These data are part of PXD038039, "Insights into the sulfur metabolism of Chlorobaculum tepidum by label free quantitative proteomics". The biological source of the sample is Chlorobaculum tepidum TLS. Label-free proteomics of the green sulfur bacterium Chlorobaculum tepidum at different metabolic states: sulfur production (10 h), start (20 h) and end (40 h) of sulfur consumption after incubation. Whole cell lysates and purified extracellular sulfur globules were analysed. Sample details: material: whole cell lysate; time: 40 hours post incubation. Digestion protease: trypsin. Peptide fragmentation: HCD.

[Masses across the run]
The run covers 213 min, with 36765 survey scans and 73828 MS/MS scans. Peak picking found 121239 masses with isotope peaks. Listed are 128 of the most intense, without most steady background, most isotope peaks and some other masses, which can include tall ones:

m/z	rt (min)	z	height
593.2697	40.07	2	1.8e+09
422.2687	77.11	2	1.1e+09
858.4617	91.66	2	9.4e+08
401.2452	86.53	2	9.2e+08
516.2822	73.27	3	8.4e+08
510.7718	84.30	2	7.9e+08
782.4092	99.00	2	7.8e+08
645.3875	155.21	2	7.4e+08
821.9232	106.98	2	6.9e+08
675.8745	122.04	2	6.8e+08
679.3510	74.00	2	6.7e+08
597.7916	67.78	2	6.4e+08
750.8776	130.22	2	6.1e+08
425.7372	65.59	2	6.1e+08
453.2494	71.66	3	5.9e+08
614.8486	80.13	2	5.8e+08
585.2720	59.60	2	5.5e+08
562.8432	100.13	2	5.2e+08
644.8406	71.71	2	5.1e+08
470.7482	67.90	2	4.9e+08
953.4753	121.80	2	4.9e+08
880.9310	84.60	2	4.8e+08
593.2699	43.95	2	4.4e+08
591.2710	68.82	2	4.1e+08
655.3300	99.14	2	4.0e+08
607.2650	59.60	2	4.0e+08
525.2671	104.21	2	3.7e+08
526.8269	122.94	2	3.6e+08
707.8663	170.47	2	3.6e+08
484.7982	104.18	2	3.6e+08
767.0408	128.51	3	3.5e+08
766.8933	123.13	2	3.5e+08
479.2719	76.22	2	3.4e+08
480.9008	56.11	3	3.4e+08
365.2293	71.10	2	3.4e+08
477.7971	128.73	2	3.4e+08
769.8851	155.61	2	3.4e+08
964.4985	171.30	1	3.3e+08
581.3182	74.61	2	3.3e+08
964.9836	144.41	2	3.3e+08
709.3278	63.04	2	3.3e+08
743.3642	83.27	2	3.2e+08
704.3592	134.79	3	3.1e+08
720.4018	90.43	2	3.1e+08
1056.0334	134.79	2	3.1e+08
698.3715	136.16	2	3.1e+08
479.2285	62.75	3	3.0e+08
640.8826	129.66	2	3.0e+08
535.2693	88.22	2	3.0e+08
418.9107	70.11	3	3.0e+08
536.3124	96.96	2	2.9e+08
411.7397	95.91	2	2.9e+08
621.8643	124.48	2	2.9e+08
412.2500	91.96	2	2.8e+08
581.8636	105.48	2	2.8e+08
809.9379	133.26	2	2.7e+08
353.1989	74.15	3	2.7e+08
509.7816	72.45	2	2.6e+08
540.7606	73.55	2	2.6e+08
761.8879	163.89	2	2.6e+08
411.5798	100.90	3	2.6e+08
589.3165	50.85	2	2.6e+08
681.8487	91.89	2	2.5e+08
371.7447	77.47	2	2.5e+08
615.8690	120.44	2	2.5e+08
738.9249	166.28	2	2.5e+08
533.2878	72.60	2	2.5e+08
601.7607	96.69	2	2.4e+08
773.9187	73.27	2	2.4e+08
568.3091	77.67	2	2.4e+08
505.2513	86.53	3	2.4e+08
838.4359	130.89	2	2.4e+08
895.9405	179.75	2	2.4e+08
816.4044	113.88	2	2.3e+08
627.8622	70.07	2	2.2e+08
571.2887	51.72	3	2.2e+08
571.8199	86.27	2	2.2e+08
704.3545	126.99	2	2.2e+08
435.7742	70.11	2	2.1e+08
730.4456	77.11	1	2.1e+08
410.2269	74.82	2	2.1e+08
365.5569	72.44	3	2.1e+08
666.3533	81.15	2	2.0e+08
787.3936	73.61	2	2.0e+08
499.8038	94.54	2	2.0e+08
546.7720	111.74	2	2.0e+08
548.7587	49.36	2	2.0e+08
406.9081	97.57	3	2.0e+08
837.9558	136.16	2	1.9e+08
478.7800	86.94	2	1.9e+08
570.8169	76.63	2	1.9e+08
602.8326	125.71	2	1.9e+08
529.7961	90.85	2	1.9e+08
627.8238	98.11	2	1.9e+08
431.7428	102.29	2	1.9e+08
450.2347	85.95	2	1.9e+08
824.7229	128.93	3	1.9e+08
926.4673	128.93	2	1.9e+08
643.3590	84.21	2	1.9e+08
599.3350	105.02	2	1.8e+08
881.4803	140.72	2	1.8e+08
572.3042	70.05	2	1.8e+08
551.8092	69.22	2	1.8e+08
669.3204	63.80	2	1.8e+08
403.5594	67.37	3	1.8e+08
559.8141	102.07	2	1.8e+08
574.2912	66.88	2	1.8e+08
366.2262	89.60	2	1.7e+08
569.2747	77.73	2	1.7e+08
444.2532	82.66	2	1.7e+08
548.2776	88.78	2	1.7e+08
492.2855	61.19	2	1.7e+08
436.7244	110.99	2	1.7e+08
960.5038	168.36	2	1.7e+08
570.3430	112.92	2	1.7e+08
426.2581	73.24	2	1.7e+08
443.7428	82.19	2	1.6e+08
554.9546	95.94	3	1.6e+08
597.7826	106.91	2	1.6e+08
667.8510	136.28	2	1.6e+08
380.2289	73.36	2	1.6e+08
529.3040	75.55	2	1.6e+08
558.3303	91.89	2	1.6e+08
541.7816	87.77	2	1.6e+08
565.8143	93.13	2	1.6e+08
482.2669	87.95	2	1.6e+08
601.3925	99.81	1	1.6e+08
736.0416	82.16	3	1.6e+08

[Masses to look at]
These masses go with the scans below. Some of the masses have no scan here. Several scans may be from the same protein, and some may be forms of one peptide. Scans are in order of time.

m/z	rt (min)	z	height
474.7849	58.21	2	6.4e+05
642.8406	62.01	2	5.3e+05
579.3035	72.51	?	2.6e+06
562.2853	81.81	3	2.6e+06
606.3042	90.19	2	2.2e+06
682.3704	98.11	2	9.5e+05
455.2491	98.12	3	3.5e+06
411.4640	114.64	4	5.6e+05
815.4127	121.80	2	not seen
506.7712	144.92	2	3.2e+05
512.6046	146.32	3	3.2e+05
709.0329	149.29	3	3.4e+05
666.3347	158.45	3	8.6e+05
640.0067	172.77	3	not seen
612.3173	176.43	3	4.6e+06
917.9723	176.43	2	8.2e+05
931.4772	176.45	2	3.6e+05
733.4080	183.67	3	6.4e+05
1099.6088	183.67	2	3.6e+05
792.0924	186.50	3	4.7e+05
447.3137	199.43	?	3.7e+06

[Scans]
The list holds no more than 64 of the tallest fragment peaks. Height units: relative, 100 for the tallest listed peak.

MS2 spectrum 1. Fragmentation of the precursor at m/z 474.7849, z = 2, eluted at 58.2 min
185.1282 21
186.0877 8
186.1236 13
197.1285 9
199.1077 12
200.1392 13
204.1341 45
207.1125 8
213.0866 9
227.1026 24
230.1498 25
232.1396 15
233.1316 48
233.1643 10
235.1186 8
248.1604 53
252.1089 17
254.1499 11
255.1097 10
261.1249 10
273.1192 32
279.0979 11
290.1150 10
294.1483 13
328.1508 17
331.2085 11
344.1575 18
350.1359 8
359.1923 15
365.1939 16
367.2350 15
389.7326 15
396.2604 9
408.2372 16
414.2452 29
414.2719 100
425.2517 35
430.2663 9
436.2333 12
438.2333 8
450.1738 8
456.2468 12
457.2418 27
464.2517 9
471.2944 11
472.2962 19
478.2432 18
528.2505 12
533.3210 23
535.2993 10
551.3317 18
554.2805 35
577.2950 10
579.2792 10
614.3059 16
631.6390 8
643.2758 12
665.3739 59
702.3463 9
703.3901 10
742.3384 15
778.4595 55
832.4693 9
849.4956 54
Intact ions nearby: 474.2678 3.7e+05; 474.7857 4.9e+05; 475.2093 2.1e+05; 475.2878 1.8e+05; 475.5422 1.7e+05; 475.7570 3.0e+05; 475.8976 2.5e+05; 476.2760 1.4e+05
Likeliest peptide: VAINHPLGK (prob. 99%)
Protein: 3-dehydroquinate synthase (aroB, Q8KCK9)
Ions assigned:
| m/z | ion |
|---|---|
| 204.13 | y2 |
| 414.27 | y4 |
| 551.33 | y5 |
| 665.37 | y6 |
| 778.46 | y7 |
| 389.73 | y7²⁺ |
| 849.50 | y8 |
| 425.25 | y8²⁺ |
| 535.30 | b5 |
| 186.12 | y2-H2O |
| 396.26 | y4-H2O |
| 832.47 | y8-NH3 |
| 365.19 | int INH |
| 436.23 | int AINH |

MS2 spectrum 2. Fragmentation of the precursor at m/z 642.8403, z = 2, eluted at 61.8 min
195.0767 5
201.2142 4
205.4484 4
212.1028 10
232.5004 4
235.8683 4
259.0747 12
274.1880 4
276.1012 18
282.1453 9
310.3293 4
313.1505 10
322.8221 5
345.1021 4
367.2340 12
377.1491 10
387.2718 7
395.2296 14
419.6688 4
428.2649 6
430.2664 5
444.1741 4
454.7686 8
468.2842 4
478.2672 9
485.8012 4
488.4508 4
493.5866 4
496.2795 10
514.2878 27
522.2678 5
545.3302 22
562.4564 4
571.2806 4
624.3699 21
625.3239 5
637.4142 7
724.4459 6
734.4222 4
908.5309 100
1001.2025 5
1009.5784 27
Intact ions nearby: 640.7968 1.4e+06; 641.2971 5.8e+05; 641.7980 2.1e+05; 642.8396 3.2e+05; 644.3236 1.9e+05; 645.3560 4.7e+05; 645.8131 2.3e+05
Likeliest peptide: M(ox)QTPSSHIIVR (prob. 99%)
Protein: 3-dehydroquinate synthase (aroB, Q8KCK9)
Ions assigned:
| m/z | ion |
|---|---|
| 274.19 | y2 |
| 387.27 | y3 |
| 637.41 | y5 |
| 724.45 | y6 |
| 908.53 | y8 |
| 454.77 | y8²⁺ |
| 1009.58 | y9 |
| 276.10 | b2 |
| 377.15 | b3 |
| 212.10 | b2-CH4SO |
| 259.07 | b2-NH3 |
| 313.15 | b3-CH4SO |
| 522.27 | int PSSHI |

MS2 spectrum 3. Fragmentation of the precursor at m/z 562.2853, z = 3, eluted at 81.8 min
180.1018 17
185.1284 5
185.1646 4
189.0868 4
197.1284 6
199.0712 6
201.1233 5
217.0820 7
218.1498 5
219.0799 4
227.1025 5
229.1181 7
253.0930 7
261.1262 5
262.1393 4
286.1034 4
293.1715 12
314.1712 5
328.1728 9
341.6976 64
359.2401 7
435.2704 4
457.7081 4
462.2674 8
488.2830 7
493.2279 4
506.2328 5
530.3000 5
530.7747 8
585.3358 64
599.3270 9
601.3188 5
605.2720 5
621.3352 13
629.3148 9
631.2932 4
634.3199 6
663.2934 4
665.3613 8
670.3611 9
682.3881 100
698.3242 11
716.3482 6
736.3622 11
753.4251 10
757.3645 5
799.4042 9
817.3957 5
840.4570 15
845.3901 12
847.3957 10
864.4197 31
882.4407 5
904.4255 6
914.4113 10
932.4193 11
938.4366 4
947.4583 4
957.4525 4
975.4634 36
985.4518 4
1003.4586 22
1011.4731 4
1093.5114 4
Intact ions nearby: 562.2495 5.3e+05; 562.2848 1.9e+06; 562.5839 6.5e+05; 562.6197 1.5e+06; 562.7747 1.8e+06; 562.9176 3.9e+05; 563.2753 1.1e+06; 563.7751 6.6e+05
Likeliest peptide: GNRPGFSESAPPELAR (prob. 99%)
Protein: D-aminoacyl-tRNA deacylase (dtd, Q8KBF6)
Ions assigned:
| m/z | ion |
|---|---|
| 359.24 | y3 |
| 488.28 | y4 |
| 585.34 | y5 |
| 293.17 | y5²⁺ |
| 682.39 | y6 |
| 341.70 | y6²⁺ |
| 753.43 | y7 |
| 840.46 | y8 |
| 328.17 | b3 |
| 629.31 | b6 |
| 716.35 | b7 |
| 845.39 | b8 |
| 932.42 | b9 |
| 1003.46 | b10 |
| 665.36 | y6-NH3 |
| 914.41 | b9-H2O |
| 457.71 | b9-H2O²⁺ |
| 985.45 | b10-H2O |
| 493.23 | b10-H2O²⁺ |
| 601.32 | a6 |
| 817.40 | a8 |
| 904.43 | a9 |
| 975.46 | a10 |
| 185.13 | int LA |
| 189.09 | int SE-CO |
| 199.07 | int SE-H2O |
| 217.08 | int SE |
| 227.10 | int PE |
| 314.17 | int ELA |
Probable co-eluting peptide: IDMSEYM(ox)EAHTVSR (3+, m/z 562.25): b2 229.12, y4 462.27, y5 599.33, y6 670.36, y7 799.40

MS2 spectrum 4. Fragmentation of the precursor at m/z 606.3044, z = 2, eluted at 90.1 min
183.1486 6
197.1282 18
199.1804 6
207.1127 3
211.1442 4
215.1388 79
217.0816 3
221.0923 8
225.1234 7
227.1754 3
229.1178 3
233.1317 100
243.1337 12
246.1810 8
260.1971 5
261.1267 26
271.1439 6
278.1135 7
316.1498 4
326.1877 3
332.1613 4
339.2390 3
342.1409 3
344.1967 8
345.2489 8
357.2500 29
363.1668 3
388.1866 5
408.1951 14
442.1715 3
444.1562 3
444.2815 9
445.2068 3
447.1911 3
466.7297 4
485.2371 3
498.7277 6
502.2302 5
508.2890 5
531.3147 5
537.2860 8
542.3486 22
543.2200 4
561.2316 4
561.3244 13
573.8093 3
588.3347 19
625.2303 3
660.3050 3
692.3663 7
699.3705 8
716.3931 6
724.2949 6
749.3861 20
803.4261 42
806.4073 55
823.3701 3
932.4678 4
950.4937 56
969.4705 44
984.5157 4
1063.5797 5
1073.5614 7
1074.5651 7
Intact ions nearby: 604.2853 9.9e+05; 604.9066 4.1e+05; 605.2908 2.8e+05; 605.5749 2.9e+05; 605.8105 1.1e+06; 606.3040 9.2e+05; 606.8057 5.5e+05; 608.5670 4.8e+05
Likeliest peptide: EIYGGMSEVVK (prob. 99%)
Protein: 3-dehydroquinate synthase (aroB, Q8KCK9)
Ions assigned:
| m/z | ion |
|---|---|
| 246.18 | y2 |
| 345.25 | y3 |
| 561.32 | y5 |
| 692.37 | y6 |
| 749.39 | y7 |
| 806.41 | y8 |
| 969.47 | y9 |
| 485.24 | y9²⁺ |
| 243.13 | b2 |
| 225.12 | b2-H2O |
| 388.19 | b3-H2O |
| 445.21 | b4-H2O |
| 502.23 | b5-H2O |
| 215.14 | a2 |
| 278.11 | int YGG |
| 316.15 | int SEV |
| 447.19 | int MSEV |
Probable co-eluting peptide: M(ox)IFSQGSSPLK (2+, m/z 605.81): y2 260.20, b2 261.13, y3 357.25, b3 408.20, y4 444.28, y5 531.31, y6 588.33, y7 716.39, y8 803.43, y9 950.49, y10 1063.58

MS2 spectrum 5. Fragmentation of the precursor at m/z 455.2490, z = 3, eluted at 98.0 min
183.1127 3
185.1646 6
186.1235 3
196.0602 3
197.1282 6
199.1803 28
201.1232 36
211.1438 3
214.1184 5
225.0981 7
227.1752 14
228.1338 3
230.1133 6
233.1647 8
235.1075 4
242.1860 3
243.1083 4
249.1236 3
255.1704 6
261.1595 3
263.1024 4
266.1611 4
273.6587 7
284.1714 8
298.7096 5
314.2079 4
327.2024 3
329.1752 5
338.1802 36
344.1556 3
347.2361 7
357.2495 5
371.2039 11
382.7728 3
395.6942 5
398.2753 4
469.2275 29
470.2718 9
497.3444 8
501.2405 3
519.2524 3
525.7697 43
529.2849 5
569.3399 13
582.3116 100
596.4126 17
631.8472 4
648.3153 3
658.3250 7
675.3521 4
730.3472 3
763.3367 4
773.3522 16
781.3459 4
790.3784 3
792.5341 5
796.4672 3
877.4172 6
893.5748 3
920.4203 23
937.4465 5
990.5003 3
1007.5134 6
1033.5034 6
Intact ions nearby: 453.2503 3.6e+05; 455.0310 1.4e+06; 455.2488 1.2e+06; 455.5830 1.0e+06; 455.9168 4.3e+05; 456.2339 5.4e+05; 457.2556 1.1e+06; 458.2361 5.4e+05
Likeliest peptide: TVLLFDENTRR (prob. 99%)
Protein: 3-dehydroquinate synthase (aroB, Q8KCK9)
Ions assigned:
| m/z | ion |
|---|---|
| 273.66 | y4²⁺ |
| 675.35 | y5 |
| 338.18 | y5²⁺ |
| 790.38 | y6 |
| 395.69 | y6²⁺ |
| 937.45 | y7 |
| 469.23 | y7²⁺ |
| 525.77 | y8²⁺ |
| 582.31 | y9²⁺ |
| 631.85 | y10²⁺ |
| 201.12 | b2 |
| 314.21 | b3 |
| 529.28 | y4-NH3 |
| 658.33 | y5-NH3 |
| 329.18 | y5-H2O²⁺ |
| 773.35 | y6-NH3 |
| 920.42 | y7-NH3 |
| 183.11 | b2-H2O |
| 199.18 | int LL-CO |
| 227.18 | int LL |
| 233.16 | int LF-CO |
| 235.11 | int FD-CO |
| 261.16 | int LF |
| 263.10 | int FD |
| 501.24 | int ENTR |

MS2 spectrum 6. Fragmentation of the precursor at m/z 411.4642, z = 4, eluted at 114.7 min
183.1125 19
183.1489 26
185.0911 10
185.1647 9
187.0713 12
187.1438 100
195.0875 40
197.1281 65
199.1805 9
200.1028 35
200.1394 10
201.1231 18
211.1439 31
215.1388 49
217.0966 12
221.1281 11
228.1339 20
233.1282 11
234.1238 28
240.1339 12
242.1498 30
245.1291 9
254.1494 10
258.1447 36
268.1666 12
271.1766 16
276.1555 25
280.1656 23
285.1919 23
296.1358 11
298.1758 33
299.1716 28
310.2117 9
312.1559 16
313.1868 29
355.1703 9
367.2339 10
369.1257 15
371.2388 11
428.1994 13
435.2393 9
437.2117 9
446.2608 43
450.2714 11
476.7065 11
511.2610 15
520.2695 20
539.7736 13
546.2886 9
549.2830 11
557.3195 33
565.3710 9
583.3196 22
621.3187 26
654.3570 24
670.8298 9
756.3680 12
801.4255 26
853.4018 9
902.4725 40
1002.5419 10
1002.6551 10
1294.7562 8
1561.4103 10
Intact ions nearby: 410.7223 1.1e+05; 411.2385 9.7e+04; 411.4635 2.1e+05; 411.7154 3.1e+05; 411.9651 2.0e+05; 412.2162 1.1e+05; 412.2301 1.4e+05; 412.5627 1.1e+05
Likeliest peptide: ATLNFGHTFAHGLEK (prob. 99%)
Protein: 3-dehydroquinate synthase (aroB, Q8KCK9)
Ions assigned:
| m/z | ion |
|---|---|
| 276.16 | y2 |
| 446.26 | y4 |
| 583.32 | y5 |
| 654.36 | y6 |
| 801.43 | y7 |
| 902.47 | y8 |
| 520.27 | y9²⁺ |
| 258.14 | y2-H2O |
| 511.26 | y9-H2O²⁺ |
| 539.77 | y10-H2O²⁺ |
| 268.17 | b3-H2O |
| 296.14 | int GHT |
| 437.21 | int HGLE |

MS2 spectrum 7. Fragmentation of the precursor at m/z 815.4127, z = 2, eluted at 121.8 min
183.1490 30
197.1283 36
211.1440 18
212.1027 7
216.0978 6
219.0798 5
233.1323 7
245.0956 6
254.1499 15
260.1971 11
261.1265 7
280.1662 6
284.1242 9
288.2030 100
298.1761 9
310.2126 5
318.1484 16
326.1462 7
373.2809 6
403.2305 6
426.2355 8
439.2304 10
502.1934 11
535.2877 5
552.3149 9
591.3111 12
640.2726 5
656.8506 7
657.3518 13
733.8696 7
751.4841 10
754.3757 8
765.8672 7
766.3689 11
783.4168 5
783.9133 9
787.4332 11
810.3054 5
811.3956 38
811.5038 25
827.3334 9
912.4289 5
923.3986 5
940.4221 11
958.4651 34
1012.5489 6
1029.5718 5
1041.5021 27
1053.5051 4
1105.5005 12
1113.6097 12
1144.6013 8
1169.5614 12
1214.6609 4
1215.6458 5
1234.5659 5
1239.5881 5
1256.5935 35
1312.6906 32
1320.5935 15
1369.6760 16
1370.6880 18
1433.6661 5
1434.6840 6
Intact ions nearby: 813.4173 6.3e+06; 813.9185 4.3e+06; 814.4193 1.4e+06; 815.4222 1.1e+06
Likeliest peptide: no peptide assigned
Some peaks fit a peptide that may have been co-isolated: VPLSQM(ox)FGYSTDLR (2+, m/z 815.40): b2 197.13, y2 288.20, b3 310.21, y3 403.23, y5 591.31, y6 754.38, y7 811.40, y8 958.47, y9 1105.50, y11 1320.59, y12 1433.67

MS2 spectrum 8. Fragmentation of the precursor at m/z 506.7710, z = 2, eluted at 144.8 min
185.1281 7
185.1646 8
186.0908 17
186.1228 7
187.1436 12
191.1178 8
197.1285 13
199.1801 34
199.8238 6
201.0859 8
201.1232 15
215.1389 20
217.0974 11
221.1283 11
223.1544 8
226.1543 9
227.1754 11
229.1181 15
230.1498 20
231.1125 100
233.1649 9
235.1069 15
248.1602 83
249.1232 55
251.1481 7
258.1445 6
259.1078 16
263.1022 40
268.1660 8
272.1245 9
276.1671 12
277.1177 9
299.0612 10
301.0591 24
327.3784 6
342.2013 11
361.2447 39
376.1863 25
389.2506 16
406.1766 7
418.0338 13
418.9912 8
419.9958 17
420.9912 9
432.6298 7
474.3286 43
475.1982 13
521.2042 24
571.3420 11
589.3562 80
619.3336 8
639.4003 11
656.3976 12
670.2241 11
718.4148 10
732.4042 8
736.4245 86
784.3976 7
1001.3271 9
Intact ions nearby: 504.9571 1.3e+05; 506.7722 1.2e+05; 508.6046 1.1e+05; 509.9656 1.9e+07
Likeliest peptide: EFFDLLTK (prob. 99%)
Protein: 3-dehydroquinate synthase (aroB, Q8KCK9)
Ions assigned:
| m/z | ion |
|---|---|
| 248.16 | y2 |
| 361.24 | y3 |
| 474.33 | y4 |
| 589.36 | y5 |
| 736.42 | y6 |
| 277.12 | b2 |
| 230.15 | y2-H2O |
| 571.34 | y5-H2O |
| 718.41 | y6-H2O |
| 259.11 | b2-H2O |
| 406.18 | b3-H2O |
| 521.20 | b4-H2O |
| 249.12 | a2 |
| 187.14 | int LT-CO |
| 197.13 | int LT-H2O |
| 199.18 | int LL-CO |
| 201.12 | int DL-CO |
| 215.14 | int LT |
| 227.18 | int LL |
| 229.12 | int DL |
| 235.11 | int FD-CO |
| 263.10 | int FD |
| 342.20 | int DLL |
| 376.19 | int FDL |

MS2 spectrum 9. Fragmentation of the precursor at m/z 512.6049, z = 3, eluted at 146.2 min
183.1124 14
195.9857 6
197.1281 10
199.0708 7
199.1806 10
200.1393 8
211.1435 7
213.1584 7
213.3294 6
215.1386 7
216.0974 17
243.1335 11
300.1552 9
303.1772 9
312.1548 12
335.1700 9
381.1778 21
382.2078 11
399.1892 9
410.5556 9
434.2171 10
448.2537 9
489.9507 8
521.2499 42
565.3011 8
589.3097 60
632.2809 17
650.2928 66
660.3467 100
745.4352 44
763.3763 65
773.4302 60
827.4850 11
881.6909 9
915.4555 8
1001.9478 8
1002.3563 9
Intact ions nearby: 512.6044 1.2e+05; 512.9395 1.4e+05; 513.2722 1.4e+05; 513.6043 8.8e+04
Likeliest peptide: RLFGDAIIESMQR (prob. 99%)
Protein: 3-dehydroquinate synthase (aroB, Q8KCK9)
Ions assigned:
| m/z | ion |
|---|---|
| 303.18 | y2 |
| 434.22 | y3 |
| 521.25 | y4 |
| 650.29 | y5 |
| 763.38 | y6 |
| 589.31 | b5 |
| 660.35 | b6 |
| 773.43 | b7 |
| 632.28 | y5-H2O |
| 745.44 | a7 |
| 215.14 | int IE-CO |
| 243.13 | int IE |
| 300.16 | int DAI |

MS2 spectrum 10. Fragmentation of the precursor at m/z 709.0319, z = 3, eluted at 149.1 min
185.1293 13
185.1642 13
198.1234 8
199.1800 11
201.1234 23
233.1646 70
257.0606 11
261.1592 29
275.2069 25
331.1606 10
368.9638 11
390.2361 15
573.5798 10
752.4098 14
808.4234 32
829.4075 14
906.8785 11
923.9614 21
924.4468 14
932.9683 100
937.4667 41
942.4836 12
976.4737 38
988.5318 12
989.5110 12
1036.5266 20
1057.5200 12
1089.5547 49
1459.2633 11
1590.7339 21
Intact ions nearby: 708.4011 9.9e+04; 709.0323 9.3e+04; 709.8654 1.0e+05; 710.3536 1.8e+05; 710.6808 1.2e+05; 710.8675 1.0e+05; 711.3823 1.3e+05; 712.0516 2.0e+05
Likeliest peptide: FLSLDRDELVESMLSDKK (prob. 90%)
Protein: 3-dehydroquinate synthase (aroB, Q8KCK9)
Ions assigned:
| m/z | ion |
|---|---|
| 275.21 | y2 |
| 390.24 | y3 |
| 808.42 | y7 |
| 937.47 | y8 |
| 1036.53 | y9 |
| 932.97 | y16²⁺ |
| 989.51 | y17²⁺ |
| 261.16 | b2 |
| 976.47 | b8 |
| 1089.55 | b9 |
| 923.96 | y16-H2O²⁺ |
| 924.45 | y16-NH3²⁺ |
| 233.16 | a2 |
| 201.12 | int LS |
| 331.16 | int SDK |

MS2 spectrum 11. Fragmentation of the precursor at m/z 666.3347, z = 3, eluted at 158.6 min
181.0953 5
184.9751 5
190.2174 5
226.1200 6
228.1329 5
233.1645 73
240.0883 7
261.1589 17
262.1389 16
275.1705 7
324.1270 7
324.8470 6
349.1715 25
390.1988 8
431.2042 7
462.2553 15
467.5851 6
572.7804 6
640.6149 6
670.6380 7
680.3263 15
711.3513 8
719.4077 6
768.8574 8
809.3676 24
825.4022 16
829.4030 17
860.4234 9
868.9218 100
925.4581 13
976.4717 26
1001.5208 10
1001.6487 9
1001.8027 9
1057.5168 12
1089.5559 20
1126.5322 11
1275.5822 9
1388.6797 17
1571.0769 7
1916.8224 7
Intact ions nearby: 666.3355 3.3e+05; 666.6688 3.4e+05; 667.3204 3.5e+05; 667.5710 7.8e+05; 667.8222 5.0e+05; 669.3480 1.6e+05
Relative to scan 10, the neutral mass is about 128.09 Da lighter. Shared peaks include scan 10's b2, b8 and b9. Shifted by that mass, divided by the ion's charge: scan 10's y3 to 262.14 (y2 here), y7 to 680.33 (y6 here), y8 to 809.37 (y7 here), y16²⁺ to 868.92 (y15²⁺ here), y17²⁺ to 925.46 (y16²⁺ here).
Likeliest peptide: FLSLDRDELVESMLSDK (prob. 99%)
Protein: 3-dehydroquinate synthase (aroB, Q8KCK9)
Ions assigned:
| m/z | ion |
|---|---|
| 262.14 | y2 |
| 349.17 | y3 |
| 462.26 | y4 |
| 680.33 | y6 |
| 809.37 | y7 |
| 711.35 | y12²⁺ |
| 768.86 | y13²⁺ |
| 825.40 | y14²⁺ |
| 868.92 | y15²⁺ |
| 925.46 | y16²⁺ |
| 261.16 | b2 |
| 976.47 | b8 |
| 1089.56 | b9 |
| 233.16 | a2 |

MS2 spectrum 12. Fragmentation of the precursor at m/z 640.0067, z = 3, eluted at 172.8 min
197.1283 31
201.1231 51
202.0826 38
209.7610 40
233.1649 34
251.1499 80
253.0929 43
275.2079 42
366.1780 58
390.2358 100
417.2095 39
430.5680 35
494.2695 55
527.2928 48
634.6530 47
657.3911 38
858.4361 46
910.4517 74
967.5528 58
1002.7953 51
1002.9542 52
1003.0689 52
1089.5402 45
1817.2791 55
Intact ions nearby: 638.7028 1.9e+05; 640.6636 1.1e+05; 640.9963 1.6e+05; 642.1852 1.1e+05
Likeliest peptide: unknown

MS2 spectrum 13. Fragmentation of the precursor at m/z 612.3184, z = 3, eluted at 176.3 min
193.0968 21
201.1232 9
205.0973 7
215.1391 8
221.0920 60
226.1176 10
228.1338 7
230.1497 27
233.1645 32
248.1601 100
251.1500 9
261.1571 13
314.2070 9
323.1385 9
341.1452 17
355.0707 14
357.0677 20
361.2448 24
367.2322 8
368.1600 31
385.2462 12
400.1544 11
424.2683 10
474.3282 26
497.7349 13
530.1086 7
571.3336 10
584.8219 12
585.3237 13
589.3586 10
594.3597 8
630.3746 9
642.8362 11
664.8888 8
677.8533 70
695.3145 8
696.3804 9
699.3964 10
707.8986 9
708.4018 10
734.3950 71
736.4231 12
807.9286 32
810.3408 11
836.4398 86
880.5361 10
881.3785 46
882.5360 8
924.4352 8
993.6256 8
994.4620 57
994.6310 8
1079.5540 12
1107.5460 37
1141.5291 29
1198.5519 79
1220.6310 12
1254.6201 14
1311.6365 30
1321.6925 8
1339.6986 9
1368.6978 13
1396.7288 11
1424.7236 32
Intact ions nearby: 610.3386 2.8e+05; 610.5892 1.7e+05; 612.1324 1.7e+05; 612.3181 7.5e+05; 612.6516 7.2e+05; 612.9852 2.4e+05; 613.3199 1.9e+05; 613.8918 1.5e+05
Against scan 8, this peptide measures about 822.41 Da heavier. Shared peaks include scan 8's y2, y3, y4, y5 and y6.
Likeliest peptide: YGFIADREFFDLLTK (prob. 99%)
Protein: 3-dehydroquinate synthase (aroB, Q8KCK9)
Ions assigned:
| m/z | ion |
|---|---|
| 248.16 | y2 |
| 361.24 | y3 |
| 474.33 | y4 |
| 589.36 | y5 |
| 736.42 | y6 |
| 584.82 | y9²⁺ |
| 677.85 | y11²⁺ |
| 734.40 | y12²⁺ |
| 807.93 | y13²⁺ |
| 836.44 | y14²⁺ |
| 221.09 | b2 |
| 368.16 | b3 |
| 230.15 | y2-H2O |
| 193.10 | a2 |
| 205.10 | int GF |
| 215.14 | int LT |
| 585.32 | y9²⁺ M+1 |
Probable co-eluting peptide: RIPGFPIVLHGASSVPQDLVQM(ox)INAHGGK (5+, m/z 611.73): y3 261.16, b4 424.27, b5 571.33, y7 696.38, b8 880.54, b9 993.63

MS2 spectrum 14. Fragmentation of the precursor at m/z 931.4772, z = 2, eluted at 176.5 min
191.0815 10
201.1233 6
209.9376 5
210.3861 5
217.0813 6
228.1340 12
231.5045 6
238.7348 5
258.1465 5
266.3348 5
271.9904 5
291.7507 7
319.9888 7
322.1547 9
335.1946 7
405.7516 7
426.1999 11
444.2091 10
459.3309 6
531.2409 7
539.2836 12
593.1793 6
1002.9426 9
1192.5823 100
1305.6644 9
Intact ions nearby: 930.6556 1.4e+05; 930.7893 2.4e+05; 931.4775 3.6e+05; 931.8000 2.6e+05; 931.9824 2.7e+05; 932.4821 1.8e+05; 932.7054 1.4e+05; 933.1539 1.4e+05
Likeliest peptide: ESLNLIPYLESELADR (prob. 90%)
Protein: Ferredoxin, 2Fe-2S (CT1541, Q8KC84)
Ions assigned:
| m/z | ion |
|---|---|
| 1192.58 | y10 |
| 1305.66 | y11 |
| 217.08 | b2 |
| 444.21 | b4 |
| 426.20 | b4-H2O |
| 539.28 | b5-H2O |
| 201.12 | int SL |
| 228.13 | int LN |

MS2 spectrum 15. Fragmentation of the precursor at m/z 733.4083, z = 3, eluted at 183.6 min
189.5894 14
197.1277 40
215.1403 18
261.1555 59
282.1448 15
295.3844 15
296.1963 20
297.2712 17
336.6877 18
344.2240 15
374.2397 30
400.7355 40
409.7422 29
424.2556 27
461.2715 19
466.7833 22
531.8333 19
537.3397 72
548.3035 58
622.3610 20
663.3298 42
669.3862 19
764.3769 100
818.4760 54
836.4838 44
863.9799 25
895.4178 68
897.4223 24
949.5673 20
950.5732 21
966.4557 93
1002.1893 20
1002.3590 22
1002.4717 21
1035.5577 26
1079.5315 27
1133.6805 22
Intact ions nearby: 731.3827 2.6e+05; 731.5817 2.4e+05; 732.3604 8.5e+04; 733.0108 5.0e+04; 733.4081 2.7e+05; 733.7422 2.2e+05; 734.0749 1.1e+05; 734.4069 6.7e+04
Likeliest peptide: GIPVVQLPTTLLAMTDSSIGGK (prob. 90%)
Protein: 3-dehydroquinate synthase (aroB, Q8KCK9)
Ions assigned:
| m/z | ion |
|---|---|
| 261.16 | y3 |
| 374.24 | y4 |
| 461.27 | y5 |
| 548.30 | y6 |
| 663.33 | y7 |
| 764.38 | y8 |
| 895.42 | y9 |
| 966.46 | y10 |
| 1079.53 | y11 |
| 197.13 | int PV |
| 215.14 | int TL |
| 296.20 | int PVV |
| 424.26 | int PVVQ |
| 537.34 | int PVVQL |

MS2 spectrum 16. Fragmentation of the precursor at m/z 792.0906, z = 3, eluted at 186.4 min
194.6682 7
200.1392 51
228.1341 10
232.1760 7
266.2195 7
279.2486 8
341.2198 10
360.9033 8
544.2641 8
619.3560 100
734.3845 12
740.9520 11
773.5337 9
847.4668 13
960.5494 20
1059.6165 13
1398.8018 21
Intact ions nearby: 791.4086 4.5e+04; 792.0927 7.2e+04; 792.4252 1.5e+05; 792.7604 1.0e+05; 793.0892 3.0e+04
Likeliest peptide: NLIGFFHM(ox)PELVLIDPAYLR (prob. 90%)
Protein: 3-dehydroquinate synthase (aroB, Q8KCK9)
Ions assigned:
| m/z | ion |
|---|---|
| 619.36 | y5 |
| 734.38 | y6 |
| 847.47 | y7 |
| 960.55 | y8 |
| 1059.62 | y9 |
| 1398.80 | y12 |
| 228.13 | b2 |
| 341.22 | b3 |
| 200.14 | a2 |

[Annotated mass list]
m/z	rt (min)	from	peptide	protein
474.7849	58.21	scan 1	VAINHPLGK	aroB
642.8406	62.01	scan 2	M(ox)QTPSSHIIVR	aroB
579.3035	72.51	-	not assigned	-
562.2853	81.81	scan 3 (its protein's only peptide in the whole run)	GNRPGFSESAPPELAR	dtd (rests on one peptide)
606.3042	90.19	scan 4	EIYGGMSEVVK	aroB
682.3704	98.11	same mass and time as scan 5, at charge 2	TVLLFDENTRR	aroB
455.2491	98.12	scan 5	TVLLFDENTRR	aroB
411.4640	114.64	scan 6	ATLNFGHTFAHGLEK	aroB
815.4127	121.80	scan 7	not assigned	-
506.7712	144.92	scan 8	EFFDLLTK	aroB
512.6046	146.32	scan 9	RLFGDAIIESMQR	aroB
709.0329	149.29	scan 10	FLSLDRDELVESMLSDKK	aroB
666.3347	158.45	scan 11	FLSLDRDELVESMLSDK	aroB
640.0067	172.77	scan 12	not assigned	-
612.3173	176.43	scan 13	YGFIADREFFDLLTK	aroB
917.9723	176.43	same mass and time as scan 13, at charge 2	YGFIADREFFDLLTK	aroB
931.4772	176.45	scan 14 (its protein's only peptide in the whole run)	ESLNLIPYLESELADR	Ferredoxin, 2Fe-2S (Q8KC84) (rests on one peptide)
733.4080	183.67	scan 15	GIPVVQLPTTLLAMTDSSIGGK	aroB
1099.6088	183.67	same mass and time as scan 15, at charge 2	GIPVVQLPTTLLAMTDSSIGGK	aroB
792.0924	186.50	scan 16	NLIGFFHM(ox)PELVLIDPAYLR	aroB
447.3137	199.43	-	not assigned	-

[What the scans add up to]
- Scans 1, 2, 4, 5, 6, 8, 9, 10, 11, 13, 15 and 16: 12 peptides of 3-dehydroquinate synthase (aroB, Q8KCK9). These scans cover residues 1-11, 31-53, 115-165, 171-196, 236-250 and 306-323 of its 368 residues.